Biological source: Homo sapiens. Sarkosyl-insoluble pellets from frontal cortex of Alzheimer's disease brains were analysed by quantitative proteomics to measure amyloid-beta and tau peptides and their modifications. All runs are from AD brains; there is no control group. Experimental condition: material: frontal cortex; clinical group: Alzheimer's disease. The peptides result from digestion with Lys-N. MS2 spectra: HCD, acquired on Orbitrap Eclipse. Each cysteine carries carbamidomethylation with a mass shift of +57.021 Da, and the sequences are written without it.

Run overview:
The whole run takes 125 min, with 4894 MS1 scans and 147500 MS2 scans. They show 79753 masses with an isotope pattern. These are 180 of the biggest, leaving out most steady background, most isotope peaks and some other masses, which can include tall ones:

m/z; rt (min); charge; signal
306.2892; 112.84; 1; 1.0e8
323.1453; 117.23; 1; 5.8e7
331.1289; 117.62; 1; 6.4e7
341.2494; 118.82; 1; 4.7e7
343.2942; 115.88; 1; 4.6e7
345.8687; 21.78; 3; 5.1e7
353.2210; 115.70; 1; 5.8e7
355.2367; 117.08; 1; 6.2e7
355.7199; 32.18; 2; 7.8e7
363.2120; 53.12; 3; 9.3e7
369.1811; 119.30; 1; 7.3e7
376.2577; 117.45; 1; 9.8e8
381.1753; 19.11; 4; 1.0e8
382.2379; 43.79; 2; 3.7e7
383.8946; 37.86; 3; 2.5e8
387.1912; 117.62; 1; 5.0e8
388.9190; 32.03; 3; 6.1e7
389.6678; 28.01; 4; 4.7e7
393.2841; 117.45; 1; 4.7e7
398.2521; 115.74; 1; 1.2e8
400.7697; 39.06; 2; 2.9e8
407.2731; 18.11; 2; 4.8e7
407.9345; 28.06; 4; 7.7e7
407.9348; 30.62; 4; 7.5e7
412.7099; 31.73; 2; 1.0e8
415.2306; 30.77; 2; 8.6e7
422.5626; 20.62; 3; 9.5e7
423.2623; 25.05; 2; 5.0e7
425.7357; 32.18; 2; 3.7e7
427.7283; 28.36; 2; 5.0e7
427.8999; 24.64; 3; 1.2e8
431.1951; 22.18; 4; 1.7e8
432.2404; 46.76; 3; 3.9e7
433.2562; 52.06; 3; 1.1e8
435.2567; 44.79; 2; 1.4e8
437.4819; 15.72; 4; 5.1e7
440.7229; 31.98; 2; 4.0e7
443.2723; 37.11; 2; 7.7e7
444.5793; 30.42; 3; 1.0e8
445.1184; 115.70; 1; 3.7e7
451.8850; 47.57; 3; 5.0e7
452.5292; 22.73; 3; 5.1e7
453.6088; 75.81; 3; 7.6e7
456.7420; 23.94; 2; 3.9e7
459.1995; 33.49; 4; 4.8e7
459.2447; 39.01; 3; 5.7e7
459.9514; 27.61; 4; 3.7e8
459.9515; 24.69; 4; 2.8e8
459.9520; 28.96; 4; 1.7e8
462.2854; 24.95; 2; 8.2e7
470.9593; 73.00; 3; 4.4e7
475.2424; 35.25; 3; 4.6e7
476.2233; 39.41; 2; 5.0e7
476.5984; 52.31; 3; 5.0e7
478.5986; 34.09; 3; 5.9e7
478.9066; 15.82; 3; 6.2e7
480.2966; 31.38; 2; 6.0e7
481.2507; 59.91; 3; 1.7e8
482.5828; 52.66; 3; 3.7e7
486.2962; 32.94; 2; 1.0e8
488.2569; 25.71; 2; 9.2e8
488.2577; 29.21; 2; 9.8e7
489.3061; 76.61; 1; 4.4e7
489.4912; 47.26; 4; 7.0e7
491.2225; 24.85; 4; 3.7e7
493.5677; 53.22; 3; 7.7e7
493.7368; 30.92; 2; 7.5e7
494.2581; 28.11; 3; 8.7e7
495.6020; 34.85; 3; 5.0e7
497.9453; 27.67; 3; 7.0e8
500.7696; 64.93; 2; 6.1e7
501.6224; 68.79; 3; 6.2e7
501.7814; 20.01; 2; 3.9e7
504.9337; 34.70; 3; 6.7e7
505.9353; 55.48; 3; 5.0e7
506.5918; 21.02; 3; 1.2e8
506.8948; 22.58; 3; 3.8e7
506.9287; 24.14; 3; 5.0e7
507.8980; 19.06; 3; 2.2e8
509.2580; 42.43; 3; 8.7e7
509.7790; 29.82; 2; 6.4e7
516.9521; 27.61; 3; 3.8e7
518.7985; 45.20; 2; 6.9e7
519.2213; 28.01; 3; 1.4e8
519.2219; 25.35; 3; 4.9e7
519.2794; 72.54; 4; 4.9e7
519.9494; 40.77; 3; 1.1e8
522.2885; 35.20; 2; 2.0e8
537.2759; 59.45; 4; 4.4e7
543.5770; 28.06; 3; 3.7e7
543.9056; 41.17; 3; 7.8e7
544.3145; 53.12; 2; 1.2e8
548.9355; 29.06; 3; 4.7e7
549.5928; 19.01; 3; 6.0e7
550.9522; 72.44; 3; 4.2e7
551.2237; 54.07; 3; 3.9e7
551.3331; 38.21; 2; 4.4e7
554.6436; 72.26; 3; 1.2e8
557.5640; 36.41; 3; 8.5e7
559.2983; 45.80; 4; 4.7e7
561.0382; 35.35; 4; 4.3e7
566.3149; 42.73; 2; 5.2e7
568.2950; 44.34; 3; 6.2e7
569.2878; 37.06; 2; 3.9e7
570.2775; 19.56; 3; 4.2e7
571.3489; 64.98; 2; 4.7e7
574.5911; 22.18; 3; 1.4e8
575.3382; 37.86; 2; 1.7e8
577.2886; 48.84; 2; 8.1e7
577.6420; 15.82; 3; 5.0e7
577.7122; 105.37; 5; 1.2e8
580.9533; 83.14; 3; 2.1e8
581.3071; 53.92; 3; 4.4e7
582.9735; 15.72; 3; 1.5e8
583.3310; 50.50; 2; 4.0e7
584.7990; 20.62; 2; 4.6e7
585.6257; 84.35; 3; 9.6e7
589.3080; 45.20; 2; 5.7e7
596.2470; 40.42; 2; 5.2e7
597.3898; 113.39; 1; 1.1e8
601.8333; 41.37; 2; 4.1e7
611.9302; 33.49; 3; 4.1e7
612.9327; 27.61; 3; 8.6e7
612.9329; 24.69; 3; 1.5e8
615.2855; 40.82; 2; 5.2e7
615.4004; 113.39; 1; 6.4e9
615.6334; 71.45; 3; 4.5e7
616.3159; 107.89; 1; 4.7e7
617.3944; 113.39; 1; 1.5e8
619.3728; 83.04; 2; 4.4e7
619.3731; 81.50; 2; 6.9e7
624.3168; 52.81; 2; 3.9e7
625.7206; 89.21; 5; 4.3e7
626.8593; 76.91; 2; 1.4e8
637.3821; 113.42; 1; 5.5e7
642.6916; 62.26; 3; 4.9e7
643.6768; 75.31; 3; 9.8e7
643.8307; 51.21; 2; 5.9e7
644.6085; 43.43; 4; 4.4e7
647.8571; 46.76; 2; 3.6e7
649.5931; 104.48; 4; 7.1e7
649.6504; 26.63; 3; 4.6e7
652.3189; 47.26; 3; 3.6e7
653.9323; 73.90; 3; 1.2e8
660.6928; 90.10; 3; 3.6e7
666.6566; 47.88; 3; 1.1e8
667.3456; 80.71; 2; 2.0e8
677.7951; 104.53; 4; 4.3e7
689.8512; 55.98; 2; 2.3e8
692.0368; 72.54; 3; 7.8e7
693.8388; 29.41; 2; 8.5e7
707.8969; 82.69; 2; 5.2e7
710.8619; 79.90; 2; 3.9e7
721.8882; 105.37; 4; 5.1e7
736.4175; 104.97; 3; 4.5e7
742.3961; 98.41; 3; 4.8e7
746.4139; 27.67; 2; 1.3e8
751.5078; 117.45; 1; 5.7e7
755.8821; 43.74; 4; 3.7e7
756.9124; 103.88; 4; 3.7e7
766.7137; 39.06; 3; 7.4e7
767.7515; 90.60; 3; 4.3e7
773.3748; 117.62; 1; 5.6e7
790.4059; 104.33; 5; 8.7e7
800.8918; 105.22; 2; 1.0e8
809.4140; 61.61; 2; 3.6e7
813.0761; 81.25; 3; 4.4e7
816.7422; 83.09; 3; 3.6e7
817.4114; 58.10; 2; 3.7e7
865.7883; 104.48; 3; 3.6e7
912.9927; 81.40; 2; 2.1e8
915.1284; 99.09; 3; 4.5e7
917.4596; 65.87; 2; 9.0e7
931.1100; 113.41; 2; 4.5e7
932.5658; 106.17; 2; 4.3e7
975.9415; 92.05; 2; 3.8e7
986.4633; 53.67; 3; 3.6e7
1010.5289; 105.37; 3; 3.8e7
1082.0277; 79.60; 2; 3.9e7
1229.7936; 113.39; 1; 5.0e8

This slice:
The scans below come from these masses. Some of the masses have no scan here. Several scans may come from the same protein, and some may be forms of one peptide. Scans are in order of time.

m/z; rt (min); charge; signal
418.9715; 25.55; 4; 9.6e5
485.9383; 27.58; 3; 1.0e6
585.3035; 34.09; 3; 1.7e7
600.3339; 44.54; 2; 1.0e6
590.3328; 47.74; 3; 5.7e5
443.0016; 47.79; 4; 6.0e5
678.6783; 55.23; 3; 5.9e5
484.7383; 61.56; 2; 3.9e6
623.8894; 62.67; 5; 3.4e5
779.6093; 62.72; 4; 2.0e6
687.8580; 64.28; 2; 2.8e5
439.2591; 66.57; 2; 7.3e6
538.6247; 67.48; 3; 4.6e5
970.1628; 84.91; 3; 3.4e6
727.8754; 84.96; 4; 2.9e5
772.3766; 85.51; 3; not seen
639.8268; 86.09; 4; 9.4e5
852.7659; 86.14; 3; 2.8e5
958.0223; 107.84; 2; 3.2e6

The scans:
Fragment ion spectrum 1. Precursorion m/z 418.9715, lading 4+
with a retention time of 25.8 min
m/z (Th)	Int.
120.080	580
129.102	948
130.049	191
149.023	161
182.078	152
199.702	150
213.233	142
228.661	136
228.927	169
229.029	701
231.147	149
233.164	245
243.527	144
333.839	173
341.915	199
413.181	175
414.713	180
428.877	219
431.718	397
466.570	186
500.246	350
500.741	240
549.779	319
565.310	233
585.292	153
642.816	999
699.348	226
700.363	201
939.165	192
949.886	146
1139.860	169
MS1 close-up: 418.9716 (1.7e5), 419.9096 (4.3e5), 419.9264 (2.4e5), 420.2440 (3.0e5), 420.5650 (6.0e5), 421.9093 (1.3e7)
Call: KFLGEVHCGTNVRR
ID confidence: 0.90
Alternatives: none in contention
Labelled peaks: y7^2 at 431.718; y8^2 at 500.246; y8^3 at 333.839; y9^2 at 549.779; y11^2 at 642.816; y11^3 at 428.877; y12^2 at 699.348; y12^3 at 466.570; precursor-NH3^4 at 414.713; immonium F at 120.080

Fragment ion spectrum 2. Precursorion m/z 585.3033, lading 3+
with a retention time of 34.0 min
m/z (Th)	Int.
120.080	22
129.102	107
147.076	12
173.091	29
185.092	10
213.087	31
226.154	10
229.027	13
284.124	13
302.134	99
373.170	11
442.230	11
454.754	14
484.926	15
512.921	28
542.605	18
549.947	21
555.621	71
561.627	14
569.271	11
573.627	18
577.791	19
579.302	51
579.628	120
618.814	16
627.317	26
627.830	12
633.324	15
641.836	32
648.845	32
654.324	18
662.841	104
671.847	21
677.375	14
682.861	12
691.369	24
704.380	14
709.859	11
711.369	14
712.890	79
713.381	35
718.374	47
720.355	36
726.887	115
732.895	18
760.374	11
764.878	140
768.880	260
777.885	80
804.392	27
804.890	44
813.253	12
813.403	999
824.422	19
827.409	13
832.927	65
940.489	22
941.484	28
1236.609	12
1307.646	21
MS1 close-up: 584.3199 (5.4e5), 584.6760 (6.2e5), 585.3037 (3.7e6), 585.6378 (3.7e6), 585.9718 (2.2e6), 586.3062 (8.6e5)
Call: KPGECLRVRGEVAPDA
ID confidence: 0.99
Alternatives: none in contention
Labelled peaks: y3 at 302.134; y4 at 373.170; y12^2 at 671.847; y14^2 at 764.878; y15^2 at 813.403; y15^3 at 542.605; b2 at 226.154; b11^2 at 641.836; b12^2 at 691.369; b13^2 at 726.887; b15^2 at 832.927; y3-H2O at 284.124; y12-H2O^2 at 662.841; y15-H2O^2 at 804.392; y15-NH3^2 at 804.890; b11-NH3^2 at 633.324; b12-NH3^2 at 682.861; b13-NH3^2 at 718.374; precursor-H2O^3 at 579.302; precursor-NH3^3 at 579.628; internal PD-CO at 185.092; internal PD at 213.087

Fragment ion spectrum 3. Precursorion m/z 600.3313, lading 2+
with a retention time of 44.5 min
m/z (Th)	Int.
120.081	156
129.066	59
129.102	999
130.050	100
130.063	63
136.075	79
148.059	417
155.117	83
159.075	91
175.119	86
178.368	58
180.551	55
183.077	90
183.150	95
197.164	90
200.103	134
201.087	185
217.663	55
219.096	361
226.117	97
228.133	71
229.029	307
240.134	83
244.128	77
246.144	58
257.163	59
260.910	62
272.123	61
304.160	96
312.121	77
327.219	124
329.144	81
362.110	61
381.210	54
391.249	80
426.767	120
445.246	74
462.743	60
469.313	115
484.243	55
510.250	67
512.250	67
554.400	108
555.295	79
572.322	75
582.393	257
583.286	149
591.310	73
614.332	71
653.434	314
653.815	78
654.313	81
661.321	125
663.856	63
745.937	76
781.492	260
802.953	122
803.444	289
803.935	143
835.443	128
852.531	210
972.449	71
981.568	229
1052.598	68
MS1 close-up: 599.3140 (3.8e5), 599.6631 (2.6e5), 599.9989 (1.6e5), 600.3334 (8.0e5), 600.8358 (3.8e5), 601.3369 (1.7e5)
Call: KQVLLAQAEAE
ID confidence: 0.99
Alternatives: none in contention
Labelled peaks: y1 at 148.059; y2 at 219.096; b2 at 257.163; b4 at 469.313; b5 at 582.393; b6 at 653.434; b6^2 at 327.219; b7 at 781.492; b7^2 at 391.249; b8 at 852.531; b8^2 at 426.767; b9 at 981.568; b10 at 1052.598; y1-H2O at 130.050; y2-H2O at 201.087; b2-NH3 at 240.134; a5 at 554.400; internal AEA at 272.123; internal QAE at 329.144

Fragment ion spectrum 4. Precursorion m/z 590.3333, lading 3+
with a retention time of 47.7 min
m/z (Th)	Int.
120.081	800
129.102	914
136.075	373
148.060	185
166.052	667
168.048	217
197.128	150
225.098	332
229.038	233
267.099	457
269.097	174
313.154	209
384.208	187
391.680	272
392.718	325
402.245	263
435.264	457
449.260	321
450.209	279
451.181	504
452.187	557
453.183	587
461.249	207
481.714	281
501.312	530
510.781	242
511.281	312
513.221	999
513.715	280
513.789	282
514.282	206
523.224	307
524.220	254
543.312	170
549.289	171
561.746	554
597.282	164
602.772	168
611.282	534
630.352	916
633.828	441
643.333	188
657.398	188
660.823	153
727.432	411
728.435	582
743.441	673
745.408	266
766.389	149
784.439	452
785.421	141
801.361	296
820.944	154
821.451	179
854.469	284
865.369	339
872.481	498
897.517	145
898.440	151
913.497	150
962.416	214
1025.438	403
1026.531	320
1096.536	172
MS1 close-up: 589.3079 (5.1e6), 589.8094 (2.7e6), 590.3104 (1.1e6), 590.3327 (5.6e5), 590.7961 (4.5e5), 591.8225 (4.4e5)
Call: KIRQEEIEIEVVQR
ID confidence: 0.99
Alternatives: none in contention
Labelled peaks: y3 at 402.245; y4 at 501.312; y5 at 630.352; y6 at 743.441; y7 at 872.481; y13^2 at 820.944; b6 at 784.439; b6^2 at 392.718; b7 at 897.517; b7^2 at 449.260; b8^2 at 513.789; y7-H2O at 854.469; y9-NH3^2 at 549.289; b6-NH3^2 at 384.208; y13^2 isotope at 821.451

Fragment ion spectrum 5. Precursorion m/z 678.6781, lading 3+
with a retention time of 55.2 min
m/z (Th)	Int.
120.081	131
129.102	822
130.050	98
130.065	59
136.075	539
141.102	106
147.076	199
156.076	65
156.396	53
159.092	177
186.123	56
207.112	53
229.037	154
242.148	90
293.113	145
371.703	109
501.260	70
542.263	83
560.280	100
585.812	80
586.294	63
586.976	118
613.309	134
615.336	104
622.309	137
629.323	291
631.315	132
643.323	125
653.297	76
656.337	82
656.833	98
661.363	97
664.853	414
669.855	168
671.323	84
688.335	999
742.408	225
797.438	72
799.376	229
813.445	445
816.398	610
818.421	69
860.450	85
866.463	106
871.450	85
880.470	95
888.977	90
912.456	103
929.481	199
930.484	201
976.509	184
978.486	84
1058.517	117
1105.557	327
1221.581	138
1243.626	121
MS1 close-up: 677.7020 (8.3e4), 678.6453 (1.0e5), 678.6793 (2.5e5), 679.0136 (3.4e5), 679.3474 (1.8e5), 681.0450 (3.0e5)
Call: KTAEAQLAYELQGAREQQ
ID confidence: 0.99
Alternatives: none in contention
Labelled peaks: y1 at 147.076; y4 at 560.280; y5 at 631.315; y6 at 688.335; y7 at 816.398; y8 at 929.481; y9 at 1058.517; y10 at 1221.581; b5 at 501.260; b6 at 629.323; b7 at 742.408; b7^2 at 371.703; b8 at 813.445; b9 at 976.509; b10 at 1105.557; y1-NH3 at 130.050; y4-H2O at 542.263; y5-H2O at 613.309; y7-NH3 at 799.376; y8-NH3 at 912.456; b12-H2O^2 at 664.853; b16-H2O^2 at 871.450; internal QL at 242.148; internal YE at 293.113; immonium Y at 136.075; y8 isotope at 930.484

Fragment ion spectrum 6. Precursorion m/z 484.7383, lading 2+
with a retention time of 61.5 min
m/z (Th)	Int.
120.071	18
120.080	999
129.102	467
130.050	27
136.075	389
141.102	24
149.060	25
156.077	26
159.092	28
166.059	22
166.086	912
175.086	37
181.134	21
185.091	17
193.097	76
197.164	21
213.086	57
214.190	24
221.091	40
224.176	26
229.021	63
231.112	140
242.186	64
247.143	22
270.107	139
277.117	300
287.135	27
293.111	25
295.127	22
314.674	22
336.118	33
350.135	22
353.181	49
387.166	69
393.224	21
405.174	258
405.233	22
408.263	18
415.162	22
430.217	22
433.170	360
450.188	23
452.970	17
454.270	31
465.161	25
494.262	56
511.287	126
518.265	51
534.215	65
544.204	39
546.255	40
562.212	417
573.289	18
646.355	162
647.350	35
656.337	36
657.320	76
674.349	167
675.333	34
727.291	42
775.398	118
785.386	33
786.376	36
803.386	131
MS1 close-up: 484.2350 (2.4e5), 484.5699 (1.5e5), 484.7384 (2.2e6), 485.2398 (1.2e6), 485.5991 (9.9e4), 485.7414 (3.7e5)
Call: KLPDGYEF
ID confidence: 0.99
Alternatives: none in contention
Labelled peaks: y1 at 166.086; y2 at 295.127; y6 at 727.291; b2 at 242.186; b4 at 454.270; b5 at 511.287; b6 at 674.349; b7 at 803.386; y2-H2O at 277.117; b2-H2O at 224.176; b5-NH3 at 494.262; b5-H2O^2 at 247.143; b6-H2O at 656.337; b6-NH3 at 657.320; b7-H2O at 785.386; b7-NH3 at 786.376; a2 at 214.190; a6 at 646.355; a7 at 775.398; internal PD-CO at 185.091; internal GY-CO at 193.097; internal PD at 213.086; internal GY at 221.091; internal PDG at 270.107; internal YE at 293.111; internal DGY at 336.118; internal GYE at 350.135; internal PDGY at 433.170; internal DGYE at 465.161; internal PDGYE at 562.212; immonium F at 120.080; immonium Y at 136.075

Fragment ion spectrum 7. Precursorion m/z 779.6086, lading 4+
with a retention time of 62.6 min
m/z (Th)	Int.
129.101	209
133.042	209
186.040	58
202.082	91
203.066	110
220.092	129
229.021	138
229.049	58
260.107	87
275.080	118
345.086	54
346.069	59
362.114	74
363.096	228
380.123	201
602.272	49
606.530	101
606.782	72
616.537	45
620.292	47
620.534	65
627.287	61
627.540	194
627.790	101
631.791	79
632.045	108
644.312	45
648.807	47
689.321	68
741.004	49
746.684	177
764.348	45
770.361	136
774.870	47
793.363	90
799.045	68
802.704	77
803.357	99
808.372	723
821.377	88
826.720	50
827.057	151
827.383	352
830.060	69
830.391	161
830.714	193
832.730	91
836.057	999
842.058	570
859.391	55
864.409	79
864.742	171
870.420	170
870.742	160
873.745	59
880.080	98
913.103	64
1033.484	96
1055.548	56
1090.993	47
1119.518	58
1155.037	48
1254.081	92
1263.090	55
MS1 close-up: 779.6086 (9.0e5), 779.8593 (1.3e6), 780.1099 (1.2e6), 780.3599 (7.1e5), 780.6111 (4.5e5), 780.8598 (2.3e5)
Call: KDSNNLCLHFNPRFNAHGDANTIVCNS
ID confidence: 0.90
Alternatives: none in contention
Labelled peaks: y2 at 220.092; y3 at 380.123; b17^2 at 1033.484; b17^3 at 689.321; b19^2 at 1119.518; b19^3 at 746.684; b20^2 at 1155.037; b20^3 at 770.361; b21^3 at 808.372; b22^3 at 842.058; y2-H2O at 202.082; y2-NH3 at 203.066; y3-H2O at 362.114; y3-NH3 at 363.096; b10-NH3^2 at 606.782; b22-NH3^2 at 1254.081; immonium C(cam) at 133.042

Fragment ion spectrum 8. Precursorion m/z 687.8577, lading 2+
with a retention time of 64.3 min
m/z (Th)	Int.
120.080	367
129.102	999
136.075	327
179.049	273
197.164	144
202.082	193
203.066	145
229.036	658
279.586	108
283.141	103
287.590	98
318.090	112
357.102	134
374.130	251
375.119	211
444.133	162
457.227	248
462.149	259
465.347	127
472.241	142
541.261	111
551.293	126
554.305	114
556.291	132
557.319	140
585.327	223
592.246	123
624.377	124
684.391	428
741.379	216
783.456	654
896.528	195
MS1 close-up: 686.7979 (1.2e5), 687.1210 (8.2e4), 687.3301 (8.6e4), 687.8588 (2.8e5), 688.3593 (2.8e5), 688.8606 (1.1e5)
Call: KVDEIVVLSGDNS
ID confidence: 0.90
Alternatives: none in contention
Labelled peaks: y6 at 592.246; b4 at 472.241; b5 at 585.327; b6 at 684.391; b7 at 783.456; b8 at 896.528; y2-H2O at 202.082; y2-NH3 at 203.066; y3-NH3 at 318.090; y4-H2O at 374.130; y4-NH3 at 375.119; y5-NH3 at 462.149; internal VDEI at 457.227

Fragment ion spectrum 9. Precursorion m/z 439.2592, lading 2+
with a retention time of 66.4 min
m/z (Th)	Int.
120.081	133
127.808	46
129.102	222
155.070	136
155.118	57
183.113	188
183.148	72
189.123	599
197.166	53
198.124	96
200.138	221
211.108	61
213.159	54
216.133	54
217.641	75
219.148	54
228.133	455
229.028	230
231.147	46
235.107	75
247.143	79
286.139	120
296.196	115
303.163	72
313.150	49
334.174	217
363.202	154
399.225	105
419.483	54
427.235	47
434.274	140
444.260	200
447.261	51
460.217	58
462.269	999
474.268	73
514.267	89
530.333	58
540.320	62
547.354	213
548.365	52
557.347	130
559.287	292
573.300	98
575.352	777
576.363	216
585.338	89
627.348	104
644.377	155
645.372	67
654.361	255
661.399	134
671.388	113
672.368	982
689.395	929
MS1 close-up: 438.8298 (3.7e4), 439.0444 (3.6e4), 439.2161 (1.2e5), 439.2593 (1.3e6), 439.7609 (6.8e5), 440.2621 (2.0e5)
Call: KSFVLNLG
ID confidence: 0.98
Alternatives: none in contention
Labelled peaks: y2 at 189.123; y3 at 303.163; b2 at 216.133; b3 at 363.202; b4 at 462.269; b5 at 575.352; b6 at 689.395; y3-NH3 at 286.139; y4-NH3 at 399.225; b2-H2O at 198.124; b4-H2O at 444.260; b5-H2O at 557.347; b6-H2O at 671.388; b6-NH3 at 672.368; a4 at 434.274; a5 at 547.354; a6 at 661.399; internal LN-CO at 200.138; internal VL at 213.159; internal FV-CO at 219.148; internal LN at 228.133; internal SF at 235.107; internal FV at 247.143; internal SFV at 334.174; internal SFVL at 447.261; internal FVLN at 474.268; immonium F at 120.081

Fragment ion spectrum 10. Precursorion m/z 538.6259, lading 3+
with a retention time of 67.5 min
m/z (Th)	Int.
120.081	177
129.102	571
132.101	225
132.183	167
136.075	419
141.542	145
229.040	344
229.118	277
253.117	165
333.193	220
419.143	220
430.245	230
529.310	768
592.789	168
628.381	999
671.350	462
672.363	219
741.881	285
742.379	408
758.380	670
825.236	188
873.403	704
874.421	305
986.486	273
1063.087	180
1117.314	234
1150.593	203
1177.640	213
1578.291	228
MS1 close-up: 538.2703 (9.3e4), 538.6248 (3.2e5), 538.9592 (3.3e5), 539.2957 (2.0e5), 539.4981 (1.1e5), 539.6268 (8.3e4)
Call: KGFPVVLDSPRDGNL
ID confidence: 0.99
Alternatives: none in contention
Labelled peaks: y1 at 132.101; y6 at 671.350; y7 at 758.380; y8 at 873.403; y9 at 986.486; b3 at 333.193; b4 at 430.245; b5 at 529.310; b6 at 628.381; b14^2 at 741.881; y2-NH3 at 229.118; immonium F at 120.081; b14^2 isotope at 742.379

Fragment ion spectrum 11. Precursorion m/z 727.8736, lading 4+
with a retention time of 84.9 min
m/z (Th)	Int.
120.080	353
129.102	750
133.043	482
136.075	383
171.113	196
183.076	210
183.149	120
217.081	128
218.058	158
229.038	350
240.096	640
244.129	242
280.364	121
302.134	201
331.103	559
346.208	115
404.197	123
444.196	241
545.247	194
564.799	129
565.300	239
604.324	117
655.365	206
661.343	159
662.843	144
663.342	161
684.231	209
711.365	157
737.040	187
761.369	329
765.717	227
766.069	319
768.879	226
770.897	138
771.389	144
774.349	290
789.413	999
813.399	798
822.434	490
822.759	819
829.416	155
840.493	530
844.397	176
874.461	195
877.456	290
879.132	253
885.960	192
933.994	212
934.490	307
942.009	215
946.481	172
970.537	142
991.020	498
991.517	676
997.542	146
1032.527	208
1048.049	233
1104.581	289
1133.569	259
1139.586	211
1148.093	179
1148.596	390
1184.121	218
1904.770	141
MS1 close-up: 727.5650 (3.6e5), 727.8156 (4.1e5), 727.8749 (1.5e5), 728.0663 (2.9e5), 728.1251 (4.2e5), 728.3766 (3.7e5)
Call: (+42.01)-ACGLVASNLNLKPGECLRVRGEVAPDA
ID confidence: 0.90
Alternatives: none in contention
Labelled peaks: y3 at 302.134; y15^2 at 813.399; y16^2 at 877.456; y17^2 at 933.994; y18^2 at 991.020; y20^2 at 1104.581; y21^2 at 1148.093; y22^3 at 789.413; y23^3 at 822.434; y25^3 at 879.132; b3 at 331.103; b4 at 444.196; b19^2 at 1048.049; y12-H2O^2 at 662.843; y12-NH3^2 at 663.342; y21-NH3^2 at 1139.586; immonium C(cam) at 133.043; y17^2 isotope at 934.490; y18^2 isotope at 991.517; y21^2 isotope at 1148.596

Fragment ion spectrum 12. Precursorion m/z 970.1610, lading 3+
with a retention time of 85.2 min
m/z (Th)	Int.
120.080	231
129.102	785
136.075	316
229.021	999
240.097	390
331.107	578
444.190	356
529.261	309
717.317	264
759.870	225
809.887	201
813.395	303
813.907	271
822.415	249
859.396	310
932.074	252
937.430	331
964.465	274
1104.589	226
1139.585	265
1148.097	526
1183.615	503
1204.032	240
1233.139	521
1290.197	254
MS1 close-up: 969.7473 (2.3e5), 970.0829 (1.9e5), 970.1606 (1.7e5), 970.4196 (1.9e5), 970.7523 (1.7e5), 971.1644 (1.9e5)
The same neutral mass as scan 11, at another charge and at about the same time. Recurring here: scan 11's b3, b4, y15^2, y20^2 and y21^2.
Call: (+42.01)-ACGLVASNLNLKPGECLRVRGEVAPDA
ID confidence: 0.60
Alternatives: other, 0.40
Labelled peaks: y15^2 at 813.395; y20^2 at 1104.589; y21^2 at 1148.097; y22^2 at 1183.615; y23^2 at 1233.139; b3 at 331.107; b4 at 444.190; y21-NH3^2 at 1139.585

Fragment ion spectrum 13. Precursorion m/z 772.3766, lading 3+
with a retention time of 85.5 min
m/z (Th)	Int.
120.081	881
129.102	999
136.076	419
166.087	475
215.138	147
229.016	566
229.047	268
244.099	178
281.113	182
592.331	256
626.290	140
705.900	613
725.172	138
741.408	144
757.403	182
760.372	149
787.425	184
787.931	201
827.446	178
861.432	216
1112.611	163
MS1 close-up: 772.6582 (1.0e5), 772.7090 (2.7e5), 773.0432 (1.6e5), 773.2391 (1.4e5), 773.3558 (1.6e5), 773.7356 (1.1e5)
Call: KFPNRLNLEAINYM(+15.99)AADGDF
ID confidence: 0.90
Alternatives: none in contention
Labelled peaks: y1 at 166.087; y2 at 281.113; b9 at 1112.611; b10^2 at 592.331; b12^2 at 705.900; b13^2 at 787.425; immonium F at 120.081; immonium Y at 136.076; b13^2 isotope at 787.931

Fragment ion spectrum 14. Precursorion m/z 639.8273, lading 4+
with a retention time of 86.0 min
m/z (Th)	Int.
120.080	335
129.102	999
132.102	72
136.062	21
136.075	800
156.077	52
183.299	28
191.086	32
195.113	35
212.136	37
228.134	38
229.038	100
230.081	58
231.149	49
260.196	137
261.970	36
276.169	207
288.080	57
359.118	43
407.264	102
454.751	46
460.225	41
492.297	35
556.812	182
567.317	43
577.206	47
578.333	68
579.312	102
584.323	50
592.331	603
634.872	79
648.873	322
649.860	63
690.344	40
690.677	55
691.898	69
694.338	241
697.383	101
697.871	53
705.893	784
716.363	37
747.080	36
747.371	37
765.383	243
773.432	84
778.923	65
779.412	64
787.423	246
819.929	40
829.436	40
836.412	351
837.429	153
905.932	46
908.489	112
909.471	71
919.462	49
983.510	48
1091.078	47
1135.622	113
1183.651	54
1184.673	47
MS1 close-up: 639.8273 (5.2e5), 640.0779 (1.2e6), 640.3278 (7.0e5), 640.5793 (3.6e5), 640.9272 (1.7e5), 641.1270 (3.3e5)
Against scan 13, this peptide measures about 241.17 Da heavier. The peaks in common include scan 13's b10^2, b12^2 and b13^2. Shifted by that mass: that scan's y1 to 407.264 (y3 here).
Call: KFPNRLNLEAINYM(+15.99)AADGDFKI
ID confidence: 0.99
Alternatives: none in contention
Labelled peaks: y1 at 132.102; y2 at 260.196; y3 at 407.264; y5 at 579.312; y6 at 694.338; y7 at 765.383; y8 at 836.412; y18^3 at 690.677; b2 at 276.169; b9^2 at 556.812; b10 at 1183.651; b10^2 at 592.331; b11^2 at 648.873; b12^2 at 705.893; b13^2 at 787.423; y7-H2O at 747.371; b12-NH3^2 at 697.383; internal LN at 228.134; internal DGD at 288.080; internal ADGD at 359.118; immonium F at 120.080; immonium Y at 136.075

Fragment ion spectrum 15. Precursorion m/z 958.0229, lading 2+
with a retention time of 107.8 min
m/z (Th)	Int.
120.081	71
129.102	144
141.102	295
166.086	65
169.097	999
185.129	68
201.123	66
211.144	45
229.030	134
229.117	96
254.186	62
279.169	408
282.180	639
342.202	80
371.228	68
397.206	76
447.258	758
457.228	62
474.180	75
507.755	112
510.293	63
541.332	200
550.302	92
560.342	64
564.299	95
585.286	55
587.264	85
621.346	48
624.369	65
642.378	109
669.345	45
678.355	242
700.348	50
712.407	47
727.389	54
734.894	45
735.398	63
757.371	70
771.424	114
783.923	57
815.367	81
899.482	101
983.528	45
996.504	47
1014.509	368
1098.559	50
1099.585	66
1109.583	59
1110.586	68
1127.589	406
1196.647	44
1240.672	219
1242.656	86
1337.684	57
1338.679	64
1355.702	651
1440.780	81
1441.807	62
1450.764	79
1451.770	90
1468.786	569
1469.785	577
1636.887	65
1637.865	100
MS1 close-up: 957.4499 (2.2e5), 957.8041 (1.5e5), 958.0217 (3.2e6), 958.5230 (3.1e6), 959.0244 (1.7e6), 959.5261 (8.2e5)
Call: KELGLTEQDIIDLPALF
ID confidence: 0.99
Alternatives: none in contention
Labelled peaks: y1 at 166.086; y2 at 279.169; y4 at 447.258; y5 at 560.342; b3 at 371.228; b5 at 541.332; b6 at 642.378; b7 at 771.424; b8 at 899.482; b9 at 1014.509; b9^2 at 507.755; b10 at 1127.589; b10^2 at 564.299; b11 at 1240.672; b12 at 1355.702; b12^2 at 678.355; b13 at 1468.786; b13^2 at 734.894; b15 at 1636.887; y13-H2O at 1469.785; b6-H2O at 624.369; b9-H2O at 996.504; b10-H2O at 1109.583; b12-H2O at 1337.684; b12-NH3 at 1338.679; b12-H2O^2 at 669.345; b13-H2O at 1450.764; b13-NH3 at 1451.770; internal PA-CO at 141.102; internal PA at 169.097; internal AL at 185.129; internal DI-CO at 201.123; internal LP at 211.144; internal DI at 229.117; internal LPA at 282.180; internal DII at 342.202; internal DLPA at 397.206; internal DIID at 457.228; internal TEQD at 474.180; immonium F at 120.081; b13^2 isotope at 735.398; b10-H2O isotope at 1110.586

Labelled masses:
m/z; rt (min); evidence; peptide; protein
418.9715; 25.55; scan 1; KFLGEVHCGTNVRR; PADI2
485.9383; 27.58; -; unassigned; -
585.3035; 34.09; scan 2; KPGECLRVRGEVAPDA; LGALS1
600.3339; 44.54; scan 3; KQVLLAQAEAE; FLOT2
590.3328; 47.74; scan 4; KIRQEEIEIEVVQR; FLOT2
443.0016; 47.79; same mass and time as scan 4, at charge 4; KIRQEEIEIEVVQR; FLOT2
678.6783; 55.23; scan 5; KTAEAQLAYELQGAREQQ; FLOT2
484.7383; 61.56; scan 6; KLPDGYEF; LGALS1
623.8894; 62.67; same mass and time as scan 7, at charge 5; KDSNNLCLHFNPRFNAHGDANTIVCNS; LGALS1
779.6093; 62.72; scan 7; KDSNNLCLHFNPRFNAHGDANTIVCNS; LGALS1
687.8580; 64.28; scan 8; KVDEIVVLSGDNS; FLOT2
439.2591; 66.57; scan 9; KSFVLNLG; LGALS1
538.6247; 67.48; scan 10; KGFPVVLDSPRDGNL; PADI2
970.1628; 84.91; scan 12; (+42.01)-ACGLVASNLNLKPGECLRVRGEVAPDA (uncertain); LGALS1, if the peptide is right
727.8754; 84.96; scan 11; (+42.01)-ACGLVASNLNLKPGECLRVRGEVAPDA; LGALS1
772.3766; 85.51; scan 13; KFPNRLNLEAINYM(+15.99)AADGDF; LGALS1
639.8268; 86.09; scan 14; KFPNRLNLEAINYM(+15.99)AADGDFKI; LGALS1
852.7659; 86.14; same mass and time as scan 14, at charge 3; KFPNRLNLEAINYM(+15.99)AADGDFKI; LGALS1
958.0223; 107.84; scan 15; KELGLTEQDIIDLPALF; PADI2

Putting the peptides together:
- Scans 1, 10 and 15: 3 peptides of Protein-arginine deiminase type-2 (PADI2, Q9Y2J8). These scans cover residues 363-377, 557-573 and 640-653 of its 665 residues.
- Scans 2, 6, 7, 9, 11, 13 and 14: 7 peptides of Galectin-1 (LGALS1, P09382). These scans cover residues 2-63 and 100-129 of its 135 residues. Scan 12 may belong here too.
- Scans 3, 4, 5 and 8: 4 peptides of Flotillin-2 (FLOT2, Q14254). These scans cover residues 233-264, 307-317 and 377-389 of its 428 residues.